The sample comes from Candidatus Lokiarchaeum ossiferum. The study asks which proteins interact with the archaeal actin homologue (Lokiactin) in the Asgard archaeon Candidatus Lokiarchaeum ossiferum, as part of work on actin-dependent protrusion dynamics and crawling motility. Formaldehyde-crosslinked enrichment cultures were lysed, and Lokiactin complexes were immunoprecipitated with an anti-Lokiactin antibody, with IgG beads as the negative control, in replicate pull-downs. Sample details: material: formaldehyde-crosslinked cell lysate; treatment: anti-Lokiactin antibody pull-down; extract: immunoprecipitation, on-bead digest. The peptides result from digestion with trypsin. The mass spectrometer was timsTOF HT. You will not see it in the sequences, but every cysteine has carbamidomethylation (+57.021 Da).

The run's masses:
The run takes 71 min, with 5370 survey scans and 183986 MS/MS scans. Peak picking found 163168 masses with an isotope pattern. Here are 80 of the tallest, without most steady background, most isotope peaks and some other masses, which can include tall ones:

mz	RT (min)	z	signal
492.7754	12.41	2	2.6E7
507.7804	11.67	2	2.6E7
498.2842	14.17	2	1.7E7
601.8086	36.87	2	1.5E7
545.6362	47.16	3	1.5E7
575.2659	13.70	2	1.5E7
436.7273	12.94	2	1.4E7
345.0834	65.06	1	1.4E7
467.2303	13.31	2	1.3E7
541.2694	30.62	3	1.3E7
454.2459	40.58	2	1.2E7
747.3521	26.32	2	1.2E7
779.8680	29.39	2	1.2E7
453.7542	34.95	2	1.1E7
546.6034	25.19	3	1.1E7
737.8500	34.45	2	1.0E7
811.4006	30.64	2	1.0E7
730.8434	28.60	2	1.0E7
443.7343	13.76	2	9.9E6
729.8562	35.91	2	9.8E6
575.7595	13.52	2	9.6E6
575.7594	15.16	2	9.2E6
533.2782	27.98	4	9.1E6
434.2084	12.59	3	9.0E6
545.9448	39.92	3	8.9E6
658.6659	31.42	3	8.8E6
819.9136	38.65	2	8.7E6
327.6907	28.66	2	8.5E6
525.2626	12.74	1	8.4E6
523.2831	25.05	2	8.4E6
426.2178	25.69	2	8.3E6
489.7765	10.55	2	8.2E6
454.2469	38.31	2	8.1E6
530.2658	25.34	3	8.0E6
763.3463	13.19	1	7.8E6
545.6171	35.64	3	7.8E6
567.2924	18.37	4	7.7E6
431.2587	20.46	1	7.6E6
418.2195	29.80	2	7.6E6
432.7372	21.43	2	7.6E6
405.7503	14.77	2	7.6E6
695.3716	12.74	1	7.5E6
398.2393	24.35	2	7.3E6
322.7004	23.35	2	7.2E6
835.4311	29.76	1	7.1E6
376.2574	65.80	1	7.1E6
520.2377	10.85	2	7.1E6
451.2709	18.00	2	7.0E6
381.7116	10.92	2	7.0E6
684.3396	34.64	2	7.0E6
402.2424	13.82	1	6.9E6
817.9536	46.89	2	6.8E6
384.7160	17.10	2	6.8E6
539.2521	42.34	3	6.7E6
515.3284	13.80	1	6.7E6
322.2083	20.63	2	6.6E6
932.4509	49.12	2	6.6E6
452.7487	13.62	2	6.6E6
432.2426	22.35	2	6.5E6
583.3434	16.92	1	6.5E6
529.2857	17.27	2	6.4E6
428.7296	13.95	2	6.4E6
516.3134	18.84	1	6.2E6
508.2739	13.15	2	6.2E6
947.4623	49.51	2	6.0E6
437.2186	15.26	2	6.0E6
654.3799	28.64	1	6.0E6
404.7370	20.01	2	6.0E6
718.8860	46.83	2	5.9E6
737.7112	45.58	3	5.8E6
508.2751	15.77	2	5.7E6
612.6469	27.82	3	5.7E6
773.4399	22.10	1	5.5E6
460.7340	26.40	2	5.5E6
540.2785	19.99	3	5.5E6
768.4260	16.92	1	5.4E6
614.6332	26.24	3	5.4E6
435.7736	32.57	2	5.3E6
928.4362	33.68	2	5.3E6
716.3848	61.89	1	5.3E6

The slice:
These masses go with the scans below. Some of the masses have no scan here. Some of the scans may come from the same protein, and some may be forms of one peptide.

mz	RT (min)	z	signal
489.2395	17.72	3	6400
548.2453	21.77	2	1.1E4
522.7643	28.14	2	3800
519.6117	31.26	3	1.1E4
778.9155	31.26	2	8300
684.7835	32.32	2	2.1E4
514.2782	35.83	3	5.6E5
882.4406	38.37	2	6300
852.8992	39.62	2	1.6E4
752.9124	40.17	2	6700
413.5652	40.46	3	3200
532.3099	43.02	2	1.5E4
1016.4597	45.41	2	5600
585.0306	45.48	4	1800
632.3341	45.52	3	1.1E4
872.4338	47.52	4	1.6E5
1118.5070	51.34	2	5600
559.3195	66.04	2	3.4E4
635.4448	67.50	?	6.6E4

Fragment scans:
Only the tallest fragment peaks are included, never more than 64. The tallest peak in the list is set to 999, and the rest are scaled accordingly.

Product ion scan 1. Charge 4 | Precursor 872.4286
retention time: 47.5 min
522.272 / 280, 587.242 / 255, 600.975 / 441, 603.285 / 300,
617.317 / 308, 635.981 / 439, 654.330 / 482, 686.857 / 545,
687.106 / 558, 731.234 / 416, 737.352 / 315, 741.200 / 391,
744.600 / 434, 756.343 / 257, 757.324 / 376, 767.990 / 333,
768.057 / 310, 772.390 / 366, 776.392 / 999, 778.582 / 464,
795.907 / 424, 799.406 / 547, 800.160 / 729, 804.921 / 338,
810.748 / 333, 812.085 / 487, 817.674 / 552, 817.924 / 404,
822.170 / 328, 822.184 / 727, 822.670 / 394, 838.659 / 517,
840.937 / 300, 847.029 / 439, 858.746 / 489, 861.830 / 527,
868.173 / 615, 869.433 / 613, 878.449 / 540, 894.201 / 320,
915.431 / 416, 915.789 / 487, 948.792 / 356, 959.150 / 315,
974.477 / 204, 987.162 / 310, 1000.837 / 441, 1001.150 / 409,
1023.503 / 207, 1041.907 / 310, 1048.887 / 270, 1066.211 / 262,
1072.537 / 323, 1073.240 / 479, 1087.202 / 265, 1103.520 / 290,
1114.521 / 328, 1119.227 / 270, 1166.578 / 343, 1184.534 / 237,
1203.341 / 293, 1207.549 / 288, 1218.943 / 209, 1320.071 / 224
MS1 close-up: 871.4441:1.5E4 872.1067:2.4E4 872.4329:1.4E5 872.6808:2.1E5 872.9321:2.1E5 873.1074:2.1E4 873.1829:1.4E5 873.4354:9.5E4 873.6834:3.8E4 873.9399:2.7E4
Suggested sequence: no peptide assigned

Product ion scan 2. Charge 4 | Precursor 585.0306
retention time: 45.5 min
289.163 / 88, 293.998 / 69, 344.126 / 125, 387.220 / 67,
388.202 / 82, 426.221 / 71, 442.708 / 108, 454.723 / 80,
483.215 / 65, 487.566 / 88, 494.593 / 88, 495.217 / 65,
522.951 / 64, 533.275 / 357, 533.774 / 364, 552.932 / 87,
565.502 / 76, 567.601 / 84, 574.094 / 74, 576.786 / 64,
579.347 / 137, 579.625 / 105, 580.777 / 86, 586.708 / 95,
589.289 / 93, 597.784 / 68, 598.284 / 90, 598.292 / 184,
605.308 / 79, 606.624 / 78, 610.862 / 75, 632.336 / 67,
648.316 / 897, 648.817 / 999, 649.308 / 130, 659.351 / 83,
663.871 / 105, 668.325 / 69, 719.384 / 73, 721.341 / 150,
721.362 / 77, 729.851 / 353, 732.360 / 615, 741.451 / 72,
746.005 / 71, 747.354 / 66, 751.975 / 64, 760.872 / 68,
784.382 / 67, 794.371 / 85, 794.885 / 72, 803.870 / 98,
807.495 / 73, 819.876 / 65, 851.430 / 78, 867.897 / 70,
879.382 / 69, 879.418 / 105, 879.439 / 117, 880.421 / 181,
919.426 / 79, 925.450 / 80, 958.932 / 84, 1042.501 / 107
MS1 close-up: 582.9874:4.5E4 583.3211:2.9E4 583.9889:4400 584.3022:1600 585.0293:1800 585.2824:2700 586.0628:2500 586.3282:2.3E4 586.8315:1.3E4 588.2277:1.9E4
Suggested sequence: KLEMTEFYTEYEIEEARR
ID confidence: 90%
Competing matches: none
Marked peaks: y10²⁺ iso1 648.817; y10²⁺ 648.316; b6 732.360; y8²⁺ iso1 533.774; y8²⁺ 533.275; y11²⁺ 729.851; y11-NH3²⁺ 721.341; b8 1042.501; b7 879.418; y9-NH3²⁺ 589.289; y9²⁺ iso1 598.284; p-NH3⁴⁺ 580.777; y12-H2O²⁺ 794.371; a7 851.430; y13²⁺ 867.897; y9²⁺ 597.784; y6²⁺ 387.220

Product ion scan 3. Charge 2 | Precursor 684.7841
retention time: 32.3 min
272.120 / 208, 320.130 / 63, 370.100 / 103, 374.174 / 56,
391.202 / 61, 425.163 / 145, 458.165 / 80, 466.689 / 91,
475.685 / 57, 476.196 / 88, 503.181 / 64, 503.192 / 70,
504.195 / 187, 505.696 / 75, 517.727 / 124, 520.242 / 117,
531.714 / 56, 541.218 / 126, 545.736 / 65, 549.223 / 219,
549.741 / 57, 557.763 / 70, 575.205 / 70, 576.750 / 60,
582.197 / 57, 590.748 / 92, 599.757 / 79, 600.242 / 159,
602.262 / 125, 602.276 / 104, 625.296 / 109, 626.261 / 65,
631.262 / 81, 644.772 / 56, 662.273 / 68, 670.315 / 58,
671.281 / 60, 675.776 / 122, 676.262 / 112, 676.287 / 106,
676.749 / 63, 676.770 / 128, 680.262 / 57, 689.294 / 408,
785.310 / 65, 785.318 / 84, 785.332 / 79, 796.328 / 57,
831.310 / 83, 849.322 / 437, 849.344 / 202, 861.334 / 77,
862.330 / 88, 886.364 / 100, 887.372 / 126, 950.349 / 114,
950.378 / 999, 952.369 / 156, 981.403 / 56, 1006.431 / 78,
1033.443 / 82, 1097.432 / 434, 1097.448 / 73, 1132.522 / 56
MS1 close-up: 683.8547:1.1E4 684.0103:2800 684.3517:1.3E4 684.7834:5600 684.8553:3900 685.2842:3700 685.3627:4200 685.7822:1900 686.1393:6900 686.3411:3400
Suggested sequence: GDVFTCSVM(+15.99)HEA
ID confidence: 90%
Competing matches: GDVFTCSVMH(+15.99)EA - 5%
Same sequence; the site is what is uncertain.
Marked peaks, taking the likeliest candidate: y8 950.378; y7 849.322; y9 1097.432; y6 689.294; y9²⁺ 549.223; b3 272.120; y7²⁺ 425.163; p-NH3²⁺ iso1 676.770; y5 602.262; p-H2O²⁺ 675.776; b5 520.242; p-NH3²⁺ 676.262; y6-CH4SO 625.296; y8-H2O²⁺ 466.689; y7-H2O 831.310; y9-CH4SO 1033.443; b11-H2O²⁺ 631.262; y4 503.192; b6-H2O 662.273; y6-H2O 671.281; y8²⁺ 475.685; b6 680.262

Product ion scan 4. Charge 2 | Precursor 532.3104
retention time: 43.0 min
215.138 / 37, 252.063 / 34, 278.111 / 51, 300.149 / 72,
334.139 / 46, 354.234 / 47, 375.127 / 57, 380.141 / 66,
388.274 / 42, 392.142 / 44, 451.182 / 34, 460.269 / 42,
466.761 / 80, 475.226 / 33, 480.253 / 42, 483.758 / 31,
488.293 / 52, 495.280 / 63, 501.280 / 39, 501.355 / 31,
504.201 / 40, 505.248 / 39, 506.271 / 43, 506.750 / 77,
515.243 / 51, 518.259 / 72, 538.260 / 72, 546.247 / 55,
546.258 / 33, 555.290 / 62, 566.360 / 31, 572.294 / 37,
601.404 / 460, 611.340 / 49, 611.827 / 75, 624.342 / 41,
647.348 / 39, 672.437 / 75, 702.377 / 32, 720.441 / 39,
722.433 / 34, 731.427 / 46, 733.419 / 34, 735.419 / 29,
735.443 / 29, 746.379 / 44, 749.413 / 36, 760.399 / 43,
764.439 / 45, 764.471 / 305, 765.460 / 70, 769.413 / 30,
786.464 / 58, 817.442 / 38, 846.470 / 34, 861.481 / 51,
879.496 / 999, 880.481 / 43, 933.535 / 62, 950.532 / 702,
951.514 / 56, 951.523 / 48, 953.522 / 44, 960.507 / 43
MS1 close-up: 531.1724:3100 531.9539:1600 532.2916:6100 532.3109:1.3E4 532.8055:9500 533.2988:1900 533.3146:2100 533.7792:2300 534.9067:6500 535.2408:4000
Suggested sequence: IADYTLVIR
ID confidence: 98%
Competing matches: none
Marked peaks: y7 879.496; y8 950.532; y5 601.404; y6 764.471; y8-H2O²⁺ 466.761; y7-H2O 861.481; int(TL) 215.138; int(ADYT) 451.182; b5-H2O 546.258

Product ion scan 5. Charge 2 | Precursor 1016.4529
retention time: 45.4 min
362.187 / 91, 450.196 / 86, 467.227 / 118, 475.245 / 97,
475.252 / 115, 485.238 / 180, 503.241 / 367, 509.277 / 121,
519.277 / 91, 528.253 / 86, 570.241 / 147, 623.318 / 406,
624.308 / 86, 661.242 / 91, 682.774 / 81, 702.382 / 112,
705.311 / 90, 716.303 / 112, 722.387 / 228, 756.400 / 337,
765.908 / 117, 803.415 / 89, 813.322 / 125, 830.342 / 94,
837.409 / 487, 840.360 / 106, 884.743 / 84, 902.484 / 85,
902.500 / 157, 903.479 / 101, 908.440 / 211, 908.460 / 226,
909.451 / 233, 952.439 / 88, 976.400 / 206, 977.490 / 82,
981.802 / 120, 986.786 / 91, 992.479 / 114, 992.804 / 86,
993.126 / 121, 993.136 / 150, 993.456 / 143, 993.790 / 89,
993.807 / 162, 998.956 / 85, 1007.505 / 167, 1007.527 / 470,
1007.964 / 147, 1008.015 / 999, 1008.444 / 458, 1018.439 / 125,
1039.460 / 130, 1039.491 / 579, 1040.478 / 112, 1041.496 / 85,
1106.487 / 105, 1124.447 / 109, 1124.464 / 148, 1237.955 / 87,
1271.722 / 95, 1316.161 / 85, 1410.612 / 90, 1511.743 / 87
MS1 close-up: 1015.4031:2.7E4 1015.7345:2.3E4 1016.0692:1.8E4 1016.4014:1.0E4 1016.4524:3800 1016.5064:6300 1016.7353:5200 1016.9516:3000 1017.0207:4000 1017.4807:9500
Suggested sequence: ELTDEQNYMADVNFGTGK
ID confidence: 90%
Competing matches: none
Marked peaks: y10 1039.491; y8 837.409; y6 623.318; y9 iso1 909.451; y7 722.387; y9 908.440; b8-NH3 976.400; b9 1124.464; b5-H2O 570.241; b7-NH3 813.322; y5 509.277; b6 716.303; b7 830.342

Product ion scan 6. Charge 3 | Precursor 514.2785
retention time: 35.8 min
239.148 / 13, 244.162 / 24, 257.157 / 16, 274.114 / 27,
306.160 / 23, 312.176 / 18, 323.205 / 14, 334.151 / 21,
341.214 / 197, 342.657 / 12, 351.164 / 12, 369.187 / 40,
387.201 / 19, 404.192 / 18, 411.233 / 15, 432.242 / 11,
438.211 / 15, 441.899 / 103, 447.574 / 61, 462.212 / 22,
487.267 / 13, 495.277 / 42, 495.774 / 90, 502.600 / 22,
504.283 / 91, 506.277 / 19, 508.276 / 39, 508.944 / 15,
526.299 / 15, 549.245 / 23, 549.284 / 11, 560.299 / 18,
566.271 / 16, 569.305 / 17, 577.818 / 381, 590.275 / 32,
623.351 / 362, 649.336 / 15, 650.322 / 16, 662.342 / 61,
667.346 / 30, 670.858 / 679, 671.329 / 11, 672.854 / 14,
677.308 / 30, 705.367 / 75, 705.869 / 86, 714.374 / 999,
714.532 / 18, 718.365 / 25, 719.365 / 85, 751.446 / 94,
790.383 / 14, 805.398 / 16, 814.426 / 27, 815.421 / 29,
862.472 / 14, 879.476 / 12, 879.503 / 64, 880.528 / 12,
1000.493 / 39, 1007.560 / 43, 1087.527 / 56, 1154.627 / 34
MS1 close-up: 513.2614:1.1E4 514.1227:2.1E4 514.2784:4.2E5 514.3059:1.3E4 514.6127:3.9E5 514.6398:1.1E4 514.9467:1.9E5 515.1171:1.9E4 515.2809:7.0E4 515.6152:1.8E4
Suggested sequence: LSWFQQKPGQPPK
ID confidence: 99%
Competing matches: none
Marked peaks: y12²⁺ 714.374; y11²⁺ 670.858; y10²⁺ 577.818; y6 623.351; y3 341.214; y7 751.446; y9²⁺ 504.283; y9-NH3²⁺ 495.774; y12-NH3²⁺ 705.869; y12-H2O²⁺ 705.367; y8 879.503; y11³⁺ 447.574; y9 1007.560; b3-H2O 369.187; b8²⁺ 508.276; y10 1154.627; int(WFQQ) 590.275; y2 244.162; int(SWFQ) 549.245; int(WFQ) 462.212; b3 387.201; y6²⁺ 312.176; int(FQQ) 404.192; y10-NH3²⁺ 569.305; int(QKPG) 411.233; b11²⁺ 649.336; y5 526.299; b6 790.383; y3-H2O 323.205; y8-NH3 862.472

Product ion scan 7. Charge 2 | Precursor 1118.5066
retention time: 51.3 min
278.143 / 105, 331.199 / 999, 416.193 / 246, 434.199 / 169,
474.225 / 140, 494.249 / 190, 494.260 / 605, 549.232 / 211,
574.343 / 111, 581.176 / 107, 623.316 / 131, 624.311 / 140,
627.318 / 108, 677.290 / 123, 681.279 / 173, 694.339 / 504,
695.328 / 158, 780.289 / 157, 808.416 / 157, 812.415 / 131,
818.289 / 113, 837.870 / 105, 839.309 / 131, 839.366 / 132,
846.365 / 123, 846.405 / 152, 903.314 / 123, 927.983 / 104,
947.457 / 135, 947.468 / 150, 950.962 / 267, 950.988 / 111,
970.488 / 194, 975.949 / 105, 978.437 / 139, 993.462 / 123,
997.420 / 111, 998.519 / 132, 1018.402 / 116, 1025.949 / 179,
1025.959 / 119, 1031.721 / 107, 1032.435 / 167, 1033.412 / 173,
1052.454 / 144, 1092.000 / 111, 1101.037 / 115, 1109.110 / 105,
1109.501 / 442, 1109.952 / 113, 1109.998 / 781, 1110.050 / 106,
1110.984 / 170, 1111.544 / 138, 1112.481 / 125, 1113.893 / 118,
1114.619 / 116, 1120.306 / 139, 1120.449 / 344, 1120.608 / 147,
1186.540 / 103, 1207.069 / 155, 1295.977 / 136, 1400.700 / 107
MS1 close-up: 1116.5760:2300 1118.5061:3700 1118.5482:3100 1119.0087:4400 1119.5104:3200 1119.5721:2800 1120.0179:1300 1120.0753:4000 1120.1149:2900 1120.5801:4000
Suggested sequence: NATFDDDGTLSEYLAEYPSK
ID confidence: 90%
Competing matches: none
Marked peaks: y3 331.199; p-NH3²⁺ 1109.998; y4 494.260; y6 694.339; p-H2O²⁺ 1109.501; b11-NH3 1120.449; b4-H2O 416.193; b5 549.232; y8 970.488; b10-NH3 1033.412; b4 434.199; b10-H2O 1032.435; y19-H2O²⁺ 1052.454; y18²⁺ 1025.959; b8-H2O 818.289; y12 1400.700; y10 1186.540

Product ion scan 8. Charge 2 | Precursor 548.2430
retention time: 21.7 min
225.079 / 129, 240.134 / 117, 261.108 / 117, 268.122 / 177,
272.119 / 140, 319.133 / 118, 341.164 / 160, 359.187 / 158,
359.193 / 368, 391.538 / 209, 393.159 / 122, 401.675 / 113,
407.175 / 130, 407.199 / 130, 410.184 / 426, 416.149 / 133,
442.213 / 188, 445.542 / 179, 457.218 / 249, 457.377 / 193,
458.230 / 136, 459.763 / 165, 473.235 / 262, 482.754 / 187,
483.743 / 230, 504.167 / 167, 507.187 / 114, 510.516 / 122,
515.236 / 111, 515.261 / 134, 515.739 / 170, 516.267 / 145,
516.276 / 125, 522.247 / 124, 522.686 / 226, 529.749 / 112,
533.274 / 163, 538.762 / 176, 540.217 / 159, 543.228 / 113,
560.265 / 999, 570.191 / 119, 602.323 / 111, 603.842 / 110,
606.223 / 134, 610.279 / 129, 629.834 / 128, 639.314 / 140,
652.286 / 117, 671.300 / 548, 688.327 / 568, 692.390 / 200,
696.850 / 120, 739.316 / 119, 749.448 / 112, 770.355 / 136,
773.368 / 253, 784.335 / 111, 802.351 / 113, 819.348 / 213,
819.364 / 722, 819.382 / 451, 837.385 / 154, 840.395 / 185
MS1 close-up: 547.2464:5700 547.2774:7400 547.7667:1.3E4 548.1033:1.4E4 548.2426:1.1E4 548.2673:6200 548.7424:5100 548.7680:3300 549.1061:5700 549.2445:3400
Suggested sequence: EFMQSNPDK
ID confidence: 99%
Competing matches: none
Marked peaks: y5 560.265; y7 819.364; y6 688.327; y6-NH3 671.300; y7²⁺ 410.184; y3 359.193; y4 473.235; y5-NH3²⁺ 272.119; b5-NH3 606.223; int(FMQ) 407.175; y7-NH3²⁺ 401.675; y7-NH3 802.351

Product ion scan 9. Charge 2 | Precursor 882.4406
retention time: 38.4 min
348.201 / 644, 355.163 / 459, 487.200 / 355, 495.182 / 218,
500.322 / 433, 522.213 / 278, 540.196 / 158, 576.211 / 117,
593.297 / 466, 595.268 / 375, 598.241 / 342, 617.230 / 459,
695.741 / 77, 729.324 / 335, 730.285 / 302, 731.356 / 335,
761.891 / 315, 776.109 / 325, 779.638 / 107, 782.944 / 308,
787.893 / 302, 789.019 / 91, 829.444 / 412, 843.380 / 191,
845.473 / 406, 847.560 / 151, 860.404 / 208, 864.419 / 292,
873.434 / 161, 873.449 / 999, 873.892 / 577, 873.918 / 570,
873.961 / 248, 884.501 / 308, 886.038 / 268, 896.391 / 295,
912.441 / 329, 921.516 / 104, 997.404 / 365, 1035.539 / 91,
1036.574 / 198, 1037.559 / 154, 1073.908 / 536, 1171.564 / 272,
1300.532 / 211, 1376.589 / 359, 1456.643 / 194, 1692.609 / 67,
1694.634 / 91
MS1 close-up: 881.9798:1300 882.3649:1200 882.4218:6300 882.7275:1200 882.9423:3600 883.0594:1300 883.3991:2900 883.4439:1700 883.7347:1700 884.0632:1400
Suggested sequence: EIEDEINSLKPGYEK
ID confidence: 90%
Competing matches: none
Marked peaks: p-NH3²⁺ 873.918; y5 593.297; b4 487.200; b5-H2O 598.241; b6 729.324; b10 1171.564; b7 843.380; p-H2O²⁺ 873.434; y8 921.516; y9 1035.539

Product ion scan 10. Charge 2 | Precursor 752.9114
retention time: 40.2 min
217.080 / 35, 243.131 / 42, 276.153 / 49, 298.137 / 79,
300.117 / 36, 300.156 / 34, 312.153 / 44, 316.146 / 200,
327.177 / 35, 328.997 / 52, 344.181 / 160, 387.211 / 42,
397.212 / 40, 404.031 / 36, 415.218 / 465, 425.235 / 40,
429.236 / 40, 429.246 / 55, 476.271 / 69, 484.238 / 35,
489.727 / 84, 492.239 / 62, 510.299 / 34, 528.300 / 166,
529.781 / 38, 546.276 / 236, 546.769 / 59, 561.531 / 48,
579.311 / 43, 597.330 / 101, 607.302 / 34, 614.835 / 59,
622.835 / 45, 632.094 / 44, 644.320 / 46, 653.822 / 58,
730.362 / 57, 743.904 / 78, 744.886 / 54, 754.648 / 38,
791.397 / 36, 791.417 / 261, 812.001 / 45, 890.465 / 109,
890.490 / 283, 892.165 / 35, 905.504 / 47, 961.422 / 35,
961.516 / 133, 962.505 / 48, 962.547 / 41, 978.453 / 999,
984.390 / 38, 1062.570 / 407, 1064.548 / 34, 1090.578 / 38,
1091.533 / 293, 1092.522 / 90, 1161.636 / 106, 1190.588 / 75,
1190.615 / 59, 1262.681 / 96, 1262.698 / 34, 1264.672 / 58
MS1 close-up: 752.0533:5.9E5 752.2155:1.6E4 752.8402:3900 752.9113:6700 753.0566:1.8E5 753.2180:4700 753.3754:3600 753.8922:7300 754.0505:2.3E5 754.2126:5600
Suggested sequence: IETVTAVSEVSIEK
ID confidence: 99%
Competing matches: none
Marked peaks: int(VSEV) 415.218; y10 1062.570; y8 890.490; y7 791.417; b3 344.181; y9 961.516; y11 1161.636; b6-H2O 597.330; y12 1262.681; p-H2O²⁺ 743.904; y4 476.271; y2 276.153; y12-H2O²⁺ 622.835; y7-H2O²⁺ 387.211; b2 243.131; b4-H2O 425.235; int(EVSI) 429.236

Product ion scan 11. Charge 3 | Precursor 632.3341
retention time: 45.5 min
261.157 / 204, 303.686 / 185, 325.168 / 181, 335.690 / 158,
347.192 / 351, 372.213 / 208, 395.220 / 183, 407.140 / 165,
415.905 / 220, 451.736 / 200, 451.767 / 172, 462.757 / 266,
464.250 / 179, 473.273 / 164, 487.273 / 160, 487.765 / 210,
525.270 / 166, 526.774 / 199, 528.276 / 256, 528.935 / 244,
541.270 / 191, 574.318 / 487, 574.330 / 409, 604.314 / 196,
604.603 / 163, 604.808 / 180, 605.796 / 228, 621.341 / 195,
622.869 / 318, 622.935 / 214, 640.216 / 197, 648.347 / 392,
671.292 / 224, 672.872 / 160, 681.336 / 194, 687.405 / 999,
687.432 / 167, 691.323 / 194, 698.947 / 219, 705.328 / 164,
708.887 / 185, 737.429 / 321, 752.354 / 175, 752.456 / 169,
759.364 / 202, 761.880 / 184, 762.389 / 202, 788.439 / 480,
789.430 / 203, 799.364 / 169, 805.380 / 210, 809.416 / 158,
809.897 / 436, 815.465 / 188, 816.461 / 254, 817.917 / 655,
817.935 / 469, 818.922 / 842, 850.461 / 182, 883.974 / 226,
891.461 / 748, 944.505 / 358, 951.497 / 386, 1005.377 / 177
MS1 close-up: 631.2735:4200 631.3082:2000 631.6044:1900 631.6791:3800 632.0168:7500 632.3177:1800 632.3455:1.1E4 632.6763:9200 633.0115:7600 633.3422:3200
Suggested sequence: LFLREEYEQLNIAEK
ID confidence: 99%
Competing matches: none
Marked peaks: y6 687.405; y14²⁺ 891.461; y13²⁺ 817.917; y5 574.318; b6 788.439; b7 951.497; y8 944.505; y3 347.192; int(LREE) 528.276; b2 261.157; y7 815.465; b9²⁺ 604.808; y8-NH3²⁺ 464.250; y6-NH3²⁺ 335.690; y13-NH3²⁺ 809.416

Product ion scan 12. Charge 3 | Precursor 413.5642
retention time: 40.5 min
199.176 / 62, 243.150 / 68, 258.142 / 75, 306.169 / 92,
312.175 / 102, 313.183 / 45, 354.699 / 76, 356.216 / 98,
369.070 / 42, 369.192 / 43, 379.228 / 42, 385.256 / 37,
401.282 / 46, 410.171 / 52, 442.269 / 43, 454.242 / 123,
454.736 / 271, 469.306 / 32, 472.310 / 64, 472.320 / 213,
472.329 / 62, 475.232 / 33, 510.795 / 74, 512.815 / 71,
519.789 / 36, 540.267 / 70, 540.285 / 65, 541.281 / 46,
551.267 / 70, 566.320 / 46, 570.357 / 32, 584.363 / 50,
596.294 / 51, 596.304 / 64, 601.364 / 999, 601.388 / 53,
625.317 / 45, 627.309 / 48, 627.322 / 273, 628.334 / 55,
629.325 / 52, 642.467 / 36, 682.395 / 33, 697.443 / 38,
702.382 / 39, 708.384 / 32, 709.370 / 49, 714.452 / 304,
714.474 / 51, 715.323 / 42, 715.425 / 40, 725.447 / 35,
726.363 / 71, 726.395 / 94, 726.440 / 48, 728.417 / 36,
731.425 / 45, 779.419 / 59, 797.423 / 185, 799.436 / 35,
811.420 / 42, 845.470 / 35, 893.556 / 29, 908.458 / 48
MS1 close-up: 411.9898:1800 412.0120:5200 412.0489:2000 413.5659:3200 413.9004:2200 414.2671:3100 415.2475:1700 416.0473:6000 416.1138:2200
Suggested sequence: SLLQAVSLDHR
ID confidence: 99%
Competing matches: none
Marked peaks: y5 627.322; y8-NH3²⁺ 454.736; y7 797.423; y8-H2O²⁺ 454.242; y2 312.175; y6 726.395; y6-H2O²⁺ 354.699; y4 540.285; y7-H2O 779.419; y3-NH3 410.171; y6-NH3 709.370; y8-NH3 908.458; b4 442.269; y9²⁺ 519.789; y6-H2O 708.384
Another precursor seems to contribute: IIEILAR (2+, m/z 414.27): b3 356.216; b4 469.306; y5 601.364; y6 714.452

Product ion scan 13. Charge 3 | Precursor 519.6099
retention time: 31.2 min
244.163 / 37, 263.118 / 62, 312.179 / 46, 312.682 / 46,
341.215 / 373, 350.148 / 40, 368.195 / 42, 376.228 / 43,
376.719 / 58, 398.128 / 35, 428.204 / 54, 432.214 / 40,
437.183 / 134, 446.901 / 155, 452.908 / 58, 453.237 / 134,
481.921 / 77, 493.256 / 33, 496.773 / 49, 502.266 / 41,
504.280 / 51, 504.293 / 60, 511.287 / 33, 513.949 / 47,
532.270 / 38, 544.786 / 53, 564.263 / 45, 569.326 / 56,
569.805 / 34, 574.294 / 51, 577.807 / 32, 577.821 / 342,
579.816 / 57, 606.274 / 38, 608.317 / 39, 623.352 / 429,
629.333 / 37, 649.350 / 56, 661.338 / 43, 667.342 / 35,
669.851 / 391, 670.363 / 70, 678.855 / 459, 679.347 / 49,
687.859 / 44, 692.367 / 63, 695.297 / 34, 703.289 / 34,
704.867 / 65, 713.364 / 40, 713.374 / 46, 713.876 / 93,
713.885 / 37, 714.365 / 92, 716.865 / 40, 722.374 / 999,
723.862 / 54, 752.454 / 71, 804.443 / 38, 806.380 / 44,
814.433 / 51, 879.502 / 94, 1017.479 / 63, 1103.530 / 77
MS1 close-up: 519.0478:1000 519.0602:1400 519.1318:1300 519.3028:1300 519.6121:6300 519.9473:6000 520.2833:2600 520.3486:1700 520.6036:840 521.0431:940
Against scan 6, this peptide measures about 15.99 Da heavier. Shared peaks include that scan's y2, y3, y6, y6²⁺, y8, y9²⁺ and y10²⁺. Shifted by that mass, divided by the ion's charge: that scan's b6 to 806.380, y11²⁺ to 678.855, y11³⁺ to 452.908, y12²⁺ to 722.374.
Suggested sequence: LSW(+15.99)FQQKPGQPPK
ID confidence: 90%
Competing matches: none
Marked peaks: y12²⁺ 722.374; y11²⁺ 678.855; y6 623.352; y3 341.215; y10²⁺ 577.821; int(SW(+15.99)F) 437.183; y8 879.502; y11³⁺ 452.908; b9²⁺ 544.786; y9²⁺ 504.280; y6²⁺ 312.179; b6 806.380; y7²⁺ 376.228; int(W(+15.99)F) 350.148; y12-H2O²⁺ 713.364; y2 244.163

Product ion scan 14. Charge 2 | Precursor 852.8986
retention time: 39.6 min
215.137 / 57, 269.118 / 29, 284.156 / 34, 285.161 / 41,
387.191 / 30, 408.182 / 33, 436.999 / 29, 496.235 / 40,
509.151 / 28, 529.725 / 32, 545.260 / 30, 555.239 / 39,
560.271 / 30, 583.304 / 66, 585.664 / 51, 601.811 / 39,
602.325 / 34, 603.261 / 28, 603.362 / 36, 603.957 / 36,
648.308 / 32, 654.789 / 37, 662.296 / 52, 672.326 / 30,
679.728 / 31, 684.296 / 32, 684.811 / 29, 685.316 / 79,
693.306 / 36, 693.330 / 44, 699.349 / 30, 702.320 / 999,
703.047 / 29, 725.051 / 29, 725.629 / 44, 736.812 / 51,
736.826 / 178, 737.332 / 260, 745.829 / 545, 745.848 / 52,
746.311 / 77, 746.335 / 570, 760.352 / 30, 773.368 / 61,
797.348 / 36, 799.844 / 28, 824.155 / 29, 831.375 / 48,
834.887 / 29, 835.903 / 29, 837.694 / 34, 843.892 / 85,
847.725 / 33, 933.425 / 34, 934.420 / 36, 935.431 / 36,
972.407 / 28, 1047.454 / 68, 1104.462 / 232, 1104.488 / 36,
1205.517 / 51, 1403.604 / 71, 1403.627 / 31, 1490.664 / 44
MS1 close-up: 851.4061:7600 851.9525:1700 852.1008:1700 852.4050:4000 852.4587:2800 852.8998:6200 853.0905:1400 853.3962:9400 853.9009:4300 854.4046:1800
Suggested sequence: no confident match

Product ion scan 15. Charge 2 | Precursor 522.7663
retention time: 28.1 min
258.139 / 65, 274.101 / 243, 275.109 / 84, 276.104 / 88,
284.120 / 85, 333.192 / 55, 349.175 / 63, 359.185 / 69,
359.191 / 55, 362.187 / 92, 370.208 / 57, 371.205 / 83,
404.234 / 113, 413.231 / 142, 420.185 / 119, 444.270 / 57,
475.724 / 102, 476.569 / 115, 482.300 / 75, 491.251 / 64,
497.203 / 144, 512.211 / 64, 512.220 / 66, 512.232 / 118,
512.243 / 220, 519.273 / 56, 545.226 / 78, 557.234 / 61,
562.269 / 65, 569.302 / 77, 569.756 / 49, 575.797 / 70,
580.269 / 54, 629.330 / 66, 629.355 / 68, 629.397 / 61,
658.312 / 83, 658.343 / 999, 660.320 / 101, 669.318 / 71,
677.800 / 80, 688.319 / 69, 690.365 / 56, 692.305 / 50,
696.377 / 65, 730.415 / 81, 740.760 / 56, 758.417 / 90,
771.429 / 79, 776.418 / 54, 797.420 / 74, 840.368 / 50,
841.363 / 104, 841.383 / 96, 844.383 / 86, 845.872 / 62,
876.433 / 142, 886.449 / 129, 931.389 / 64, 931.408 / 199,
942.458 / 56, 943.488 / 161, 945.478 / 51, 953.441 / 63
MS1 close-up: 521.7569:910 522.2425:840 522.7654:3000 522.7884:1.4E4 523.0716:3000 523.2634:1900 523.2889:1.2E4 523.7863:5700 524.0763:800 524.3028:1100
Suggested sequence: TGDIPADIDK
ID confidence: 90%
Competing matches: none
Marked peaks: y6 658.343; b3 274.101; y9 943.488; y8 886.449; y7 771.429

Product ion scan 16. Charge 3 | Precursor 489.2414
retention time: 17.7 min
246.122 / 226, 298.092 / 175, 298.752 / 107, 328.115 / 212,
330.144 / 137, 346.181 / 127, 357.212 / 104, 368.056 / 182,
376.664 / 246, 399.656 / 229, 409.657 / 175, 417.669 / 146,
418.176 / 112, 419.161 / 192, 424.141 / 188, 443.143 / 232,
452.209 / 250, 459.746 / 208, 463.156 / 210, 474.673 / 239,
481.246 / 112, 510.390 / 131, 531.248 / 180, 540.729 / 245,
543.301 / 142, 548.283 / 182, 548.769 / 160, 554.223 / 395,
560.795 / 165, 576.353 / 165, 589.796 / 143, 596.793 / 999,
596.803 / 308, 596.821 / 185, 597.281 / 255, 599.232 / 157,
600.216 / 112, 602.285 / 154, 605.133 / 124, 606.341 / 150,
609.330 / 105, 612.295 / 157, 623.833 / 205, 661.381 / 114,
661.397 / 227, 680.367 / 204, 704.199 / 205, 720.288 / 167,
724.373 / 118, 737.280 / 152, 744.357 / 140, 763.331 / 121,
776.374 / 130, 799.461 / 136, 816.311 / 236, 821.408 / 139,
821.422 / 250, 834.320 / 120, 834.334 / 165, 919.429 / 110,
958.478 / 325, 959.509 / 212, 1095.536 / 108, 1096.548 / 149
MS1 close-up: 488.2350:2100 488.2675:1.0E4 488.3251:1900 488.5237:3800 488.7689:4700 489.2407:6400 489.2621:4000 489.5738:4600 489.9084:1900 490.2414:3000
Suggested sequence: LCPHCHSTNIVK
ID confidence: 90%
Competing matches: none
Marked peaks: b9²⁺ 554.223; y8 958.478; y10²⁺ 596.803; a2 246.122; y9²⁺ 548.283; y6 661.381; y9 1095.536

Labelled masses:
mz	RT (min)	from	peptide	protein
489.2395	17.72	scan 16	LCPHCHSTNIVK	Vitamin B12 import ATP-binding protein BtuD (A0ABY6HP87)
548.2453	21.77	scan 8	EFMQSNPDK	Vitamin B12 import ATP-binding protein BtuD (A0ABY6HP87)
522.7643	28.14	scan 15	TGDIPADIDK	Tubulin-like protein CetZ (A0ABY6HLN4)
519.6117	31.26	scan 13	LSW(+15.99)FQQKPGQPPK	-
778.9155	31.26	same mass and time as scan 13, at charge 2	LSW(+15.99)FQQKPGQPPK	-
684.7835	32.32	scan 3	GDVFTCSVM(+15.99)HEA (site uncertain)	-
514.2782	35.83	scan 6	LSWFQQKPGQPPK	-
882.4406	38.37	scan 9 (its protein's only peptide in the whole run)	EIEDEINSLKPGYEK	Uncharacterized protein (A0ABY6HVN4) (rests on one peptide)
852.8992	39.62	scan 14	unassigned	-
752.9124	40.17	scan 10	IETVTAVSEVSIEK	Vitamin B12 import ATP-binding protein BtuD (A0ABY6HP87)
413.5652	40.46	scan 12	SLLQAVSLDHR	Vitamin B12 import ATP-binding protein BtuD (A0ABY6HP87)
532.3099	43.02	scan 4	IADYTLVIR	Vitamin B12 import ATP-binding protein BtuD (A0ABY6HP87)
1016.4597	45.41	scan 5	ELTDEQNYMADVNFGTGK	Tubulin-like protein CetZ (A0ABY6HLN4)
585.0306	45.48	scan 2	KLEMTEFYTEYEIEEARR	Tubulin-like protein CetZ (A0ABY6HLN4)
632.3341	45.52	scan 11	LFLREEYEQLNIAEK	Uncharacterized protein (A0ABY6HJW5)
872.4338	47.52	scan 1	unassigned	-
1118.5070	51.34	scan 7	NATFDDDGTLSEYLAEYPSK	Uncharacterized protein (A0ABY6HJW5)
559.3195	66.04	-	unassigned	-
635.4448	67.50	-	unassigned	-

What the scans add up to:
- Scans 2, 5 and 15: 3 peptides of Tubulin-like protein CetZ (NEF87_000702, A0ABY6HLN4). These scans cover residues 39-48, 53-70 and 321-338 of its 469 residues.
- Scans 4, 8, 10, 12 and 16: 5 peptides of Vitamin B12 import ATP-binding protein BtuD (NEF87_001423, A0ABY6HP87). These scans cover residues 5-18, 148-158, 210-218, 232-240 and 296-307 of its 359 residues.
- Scans 7 and 11: 2 peptides of Uncharacterized protein (NEF87_000083, A0ABY6HJW5). These scans cover residues 103-117 and 307-326 of its 421 residues.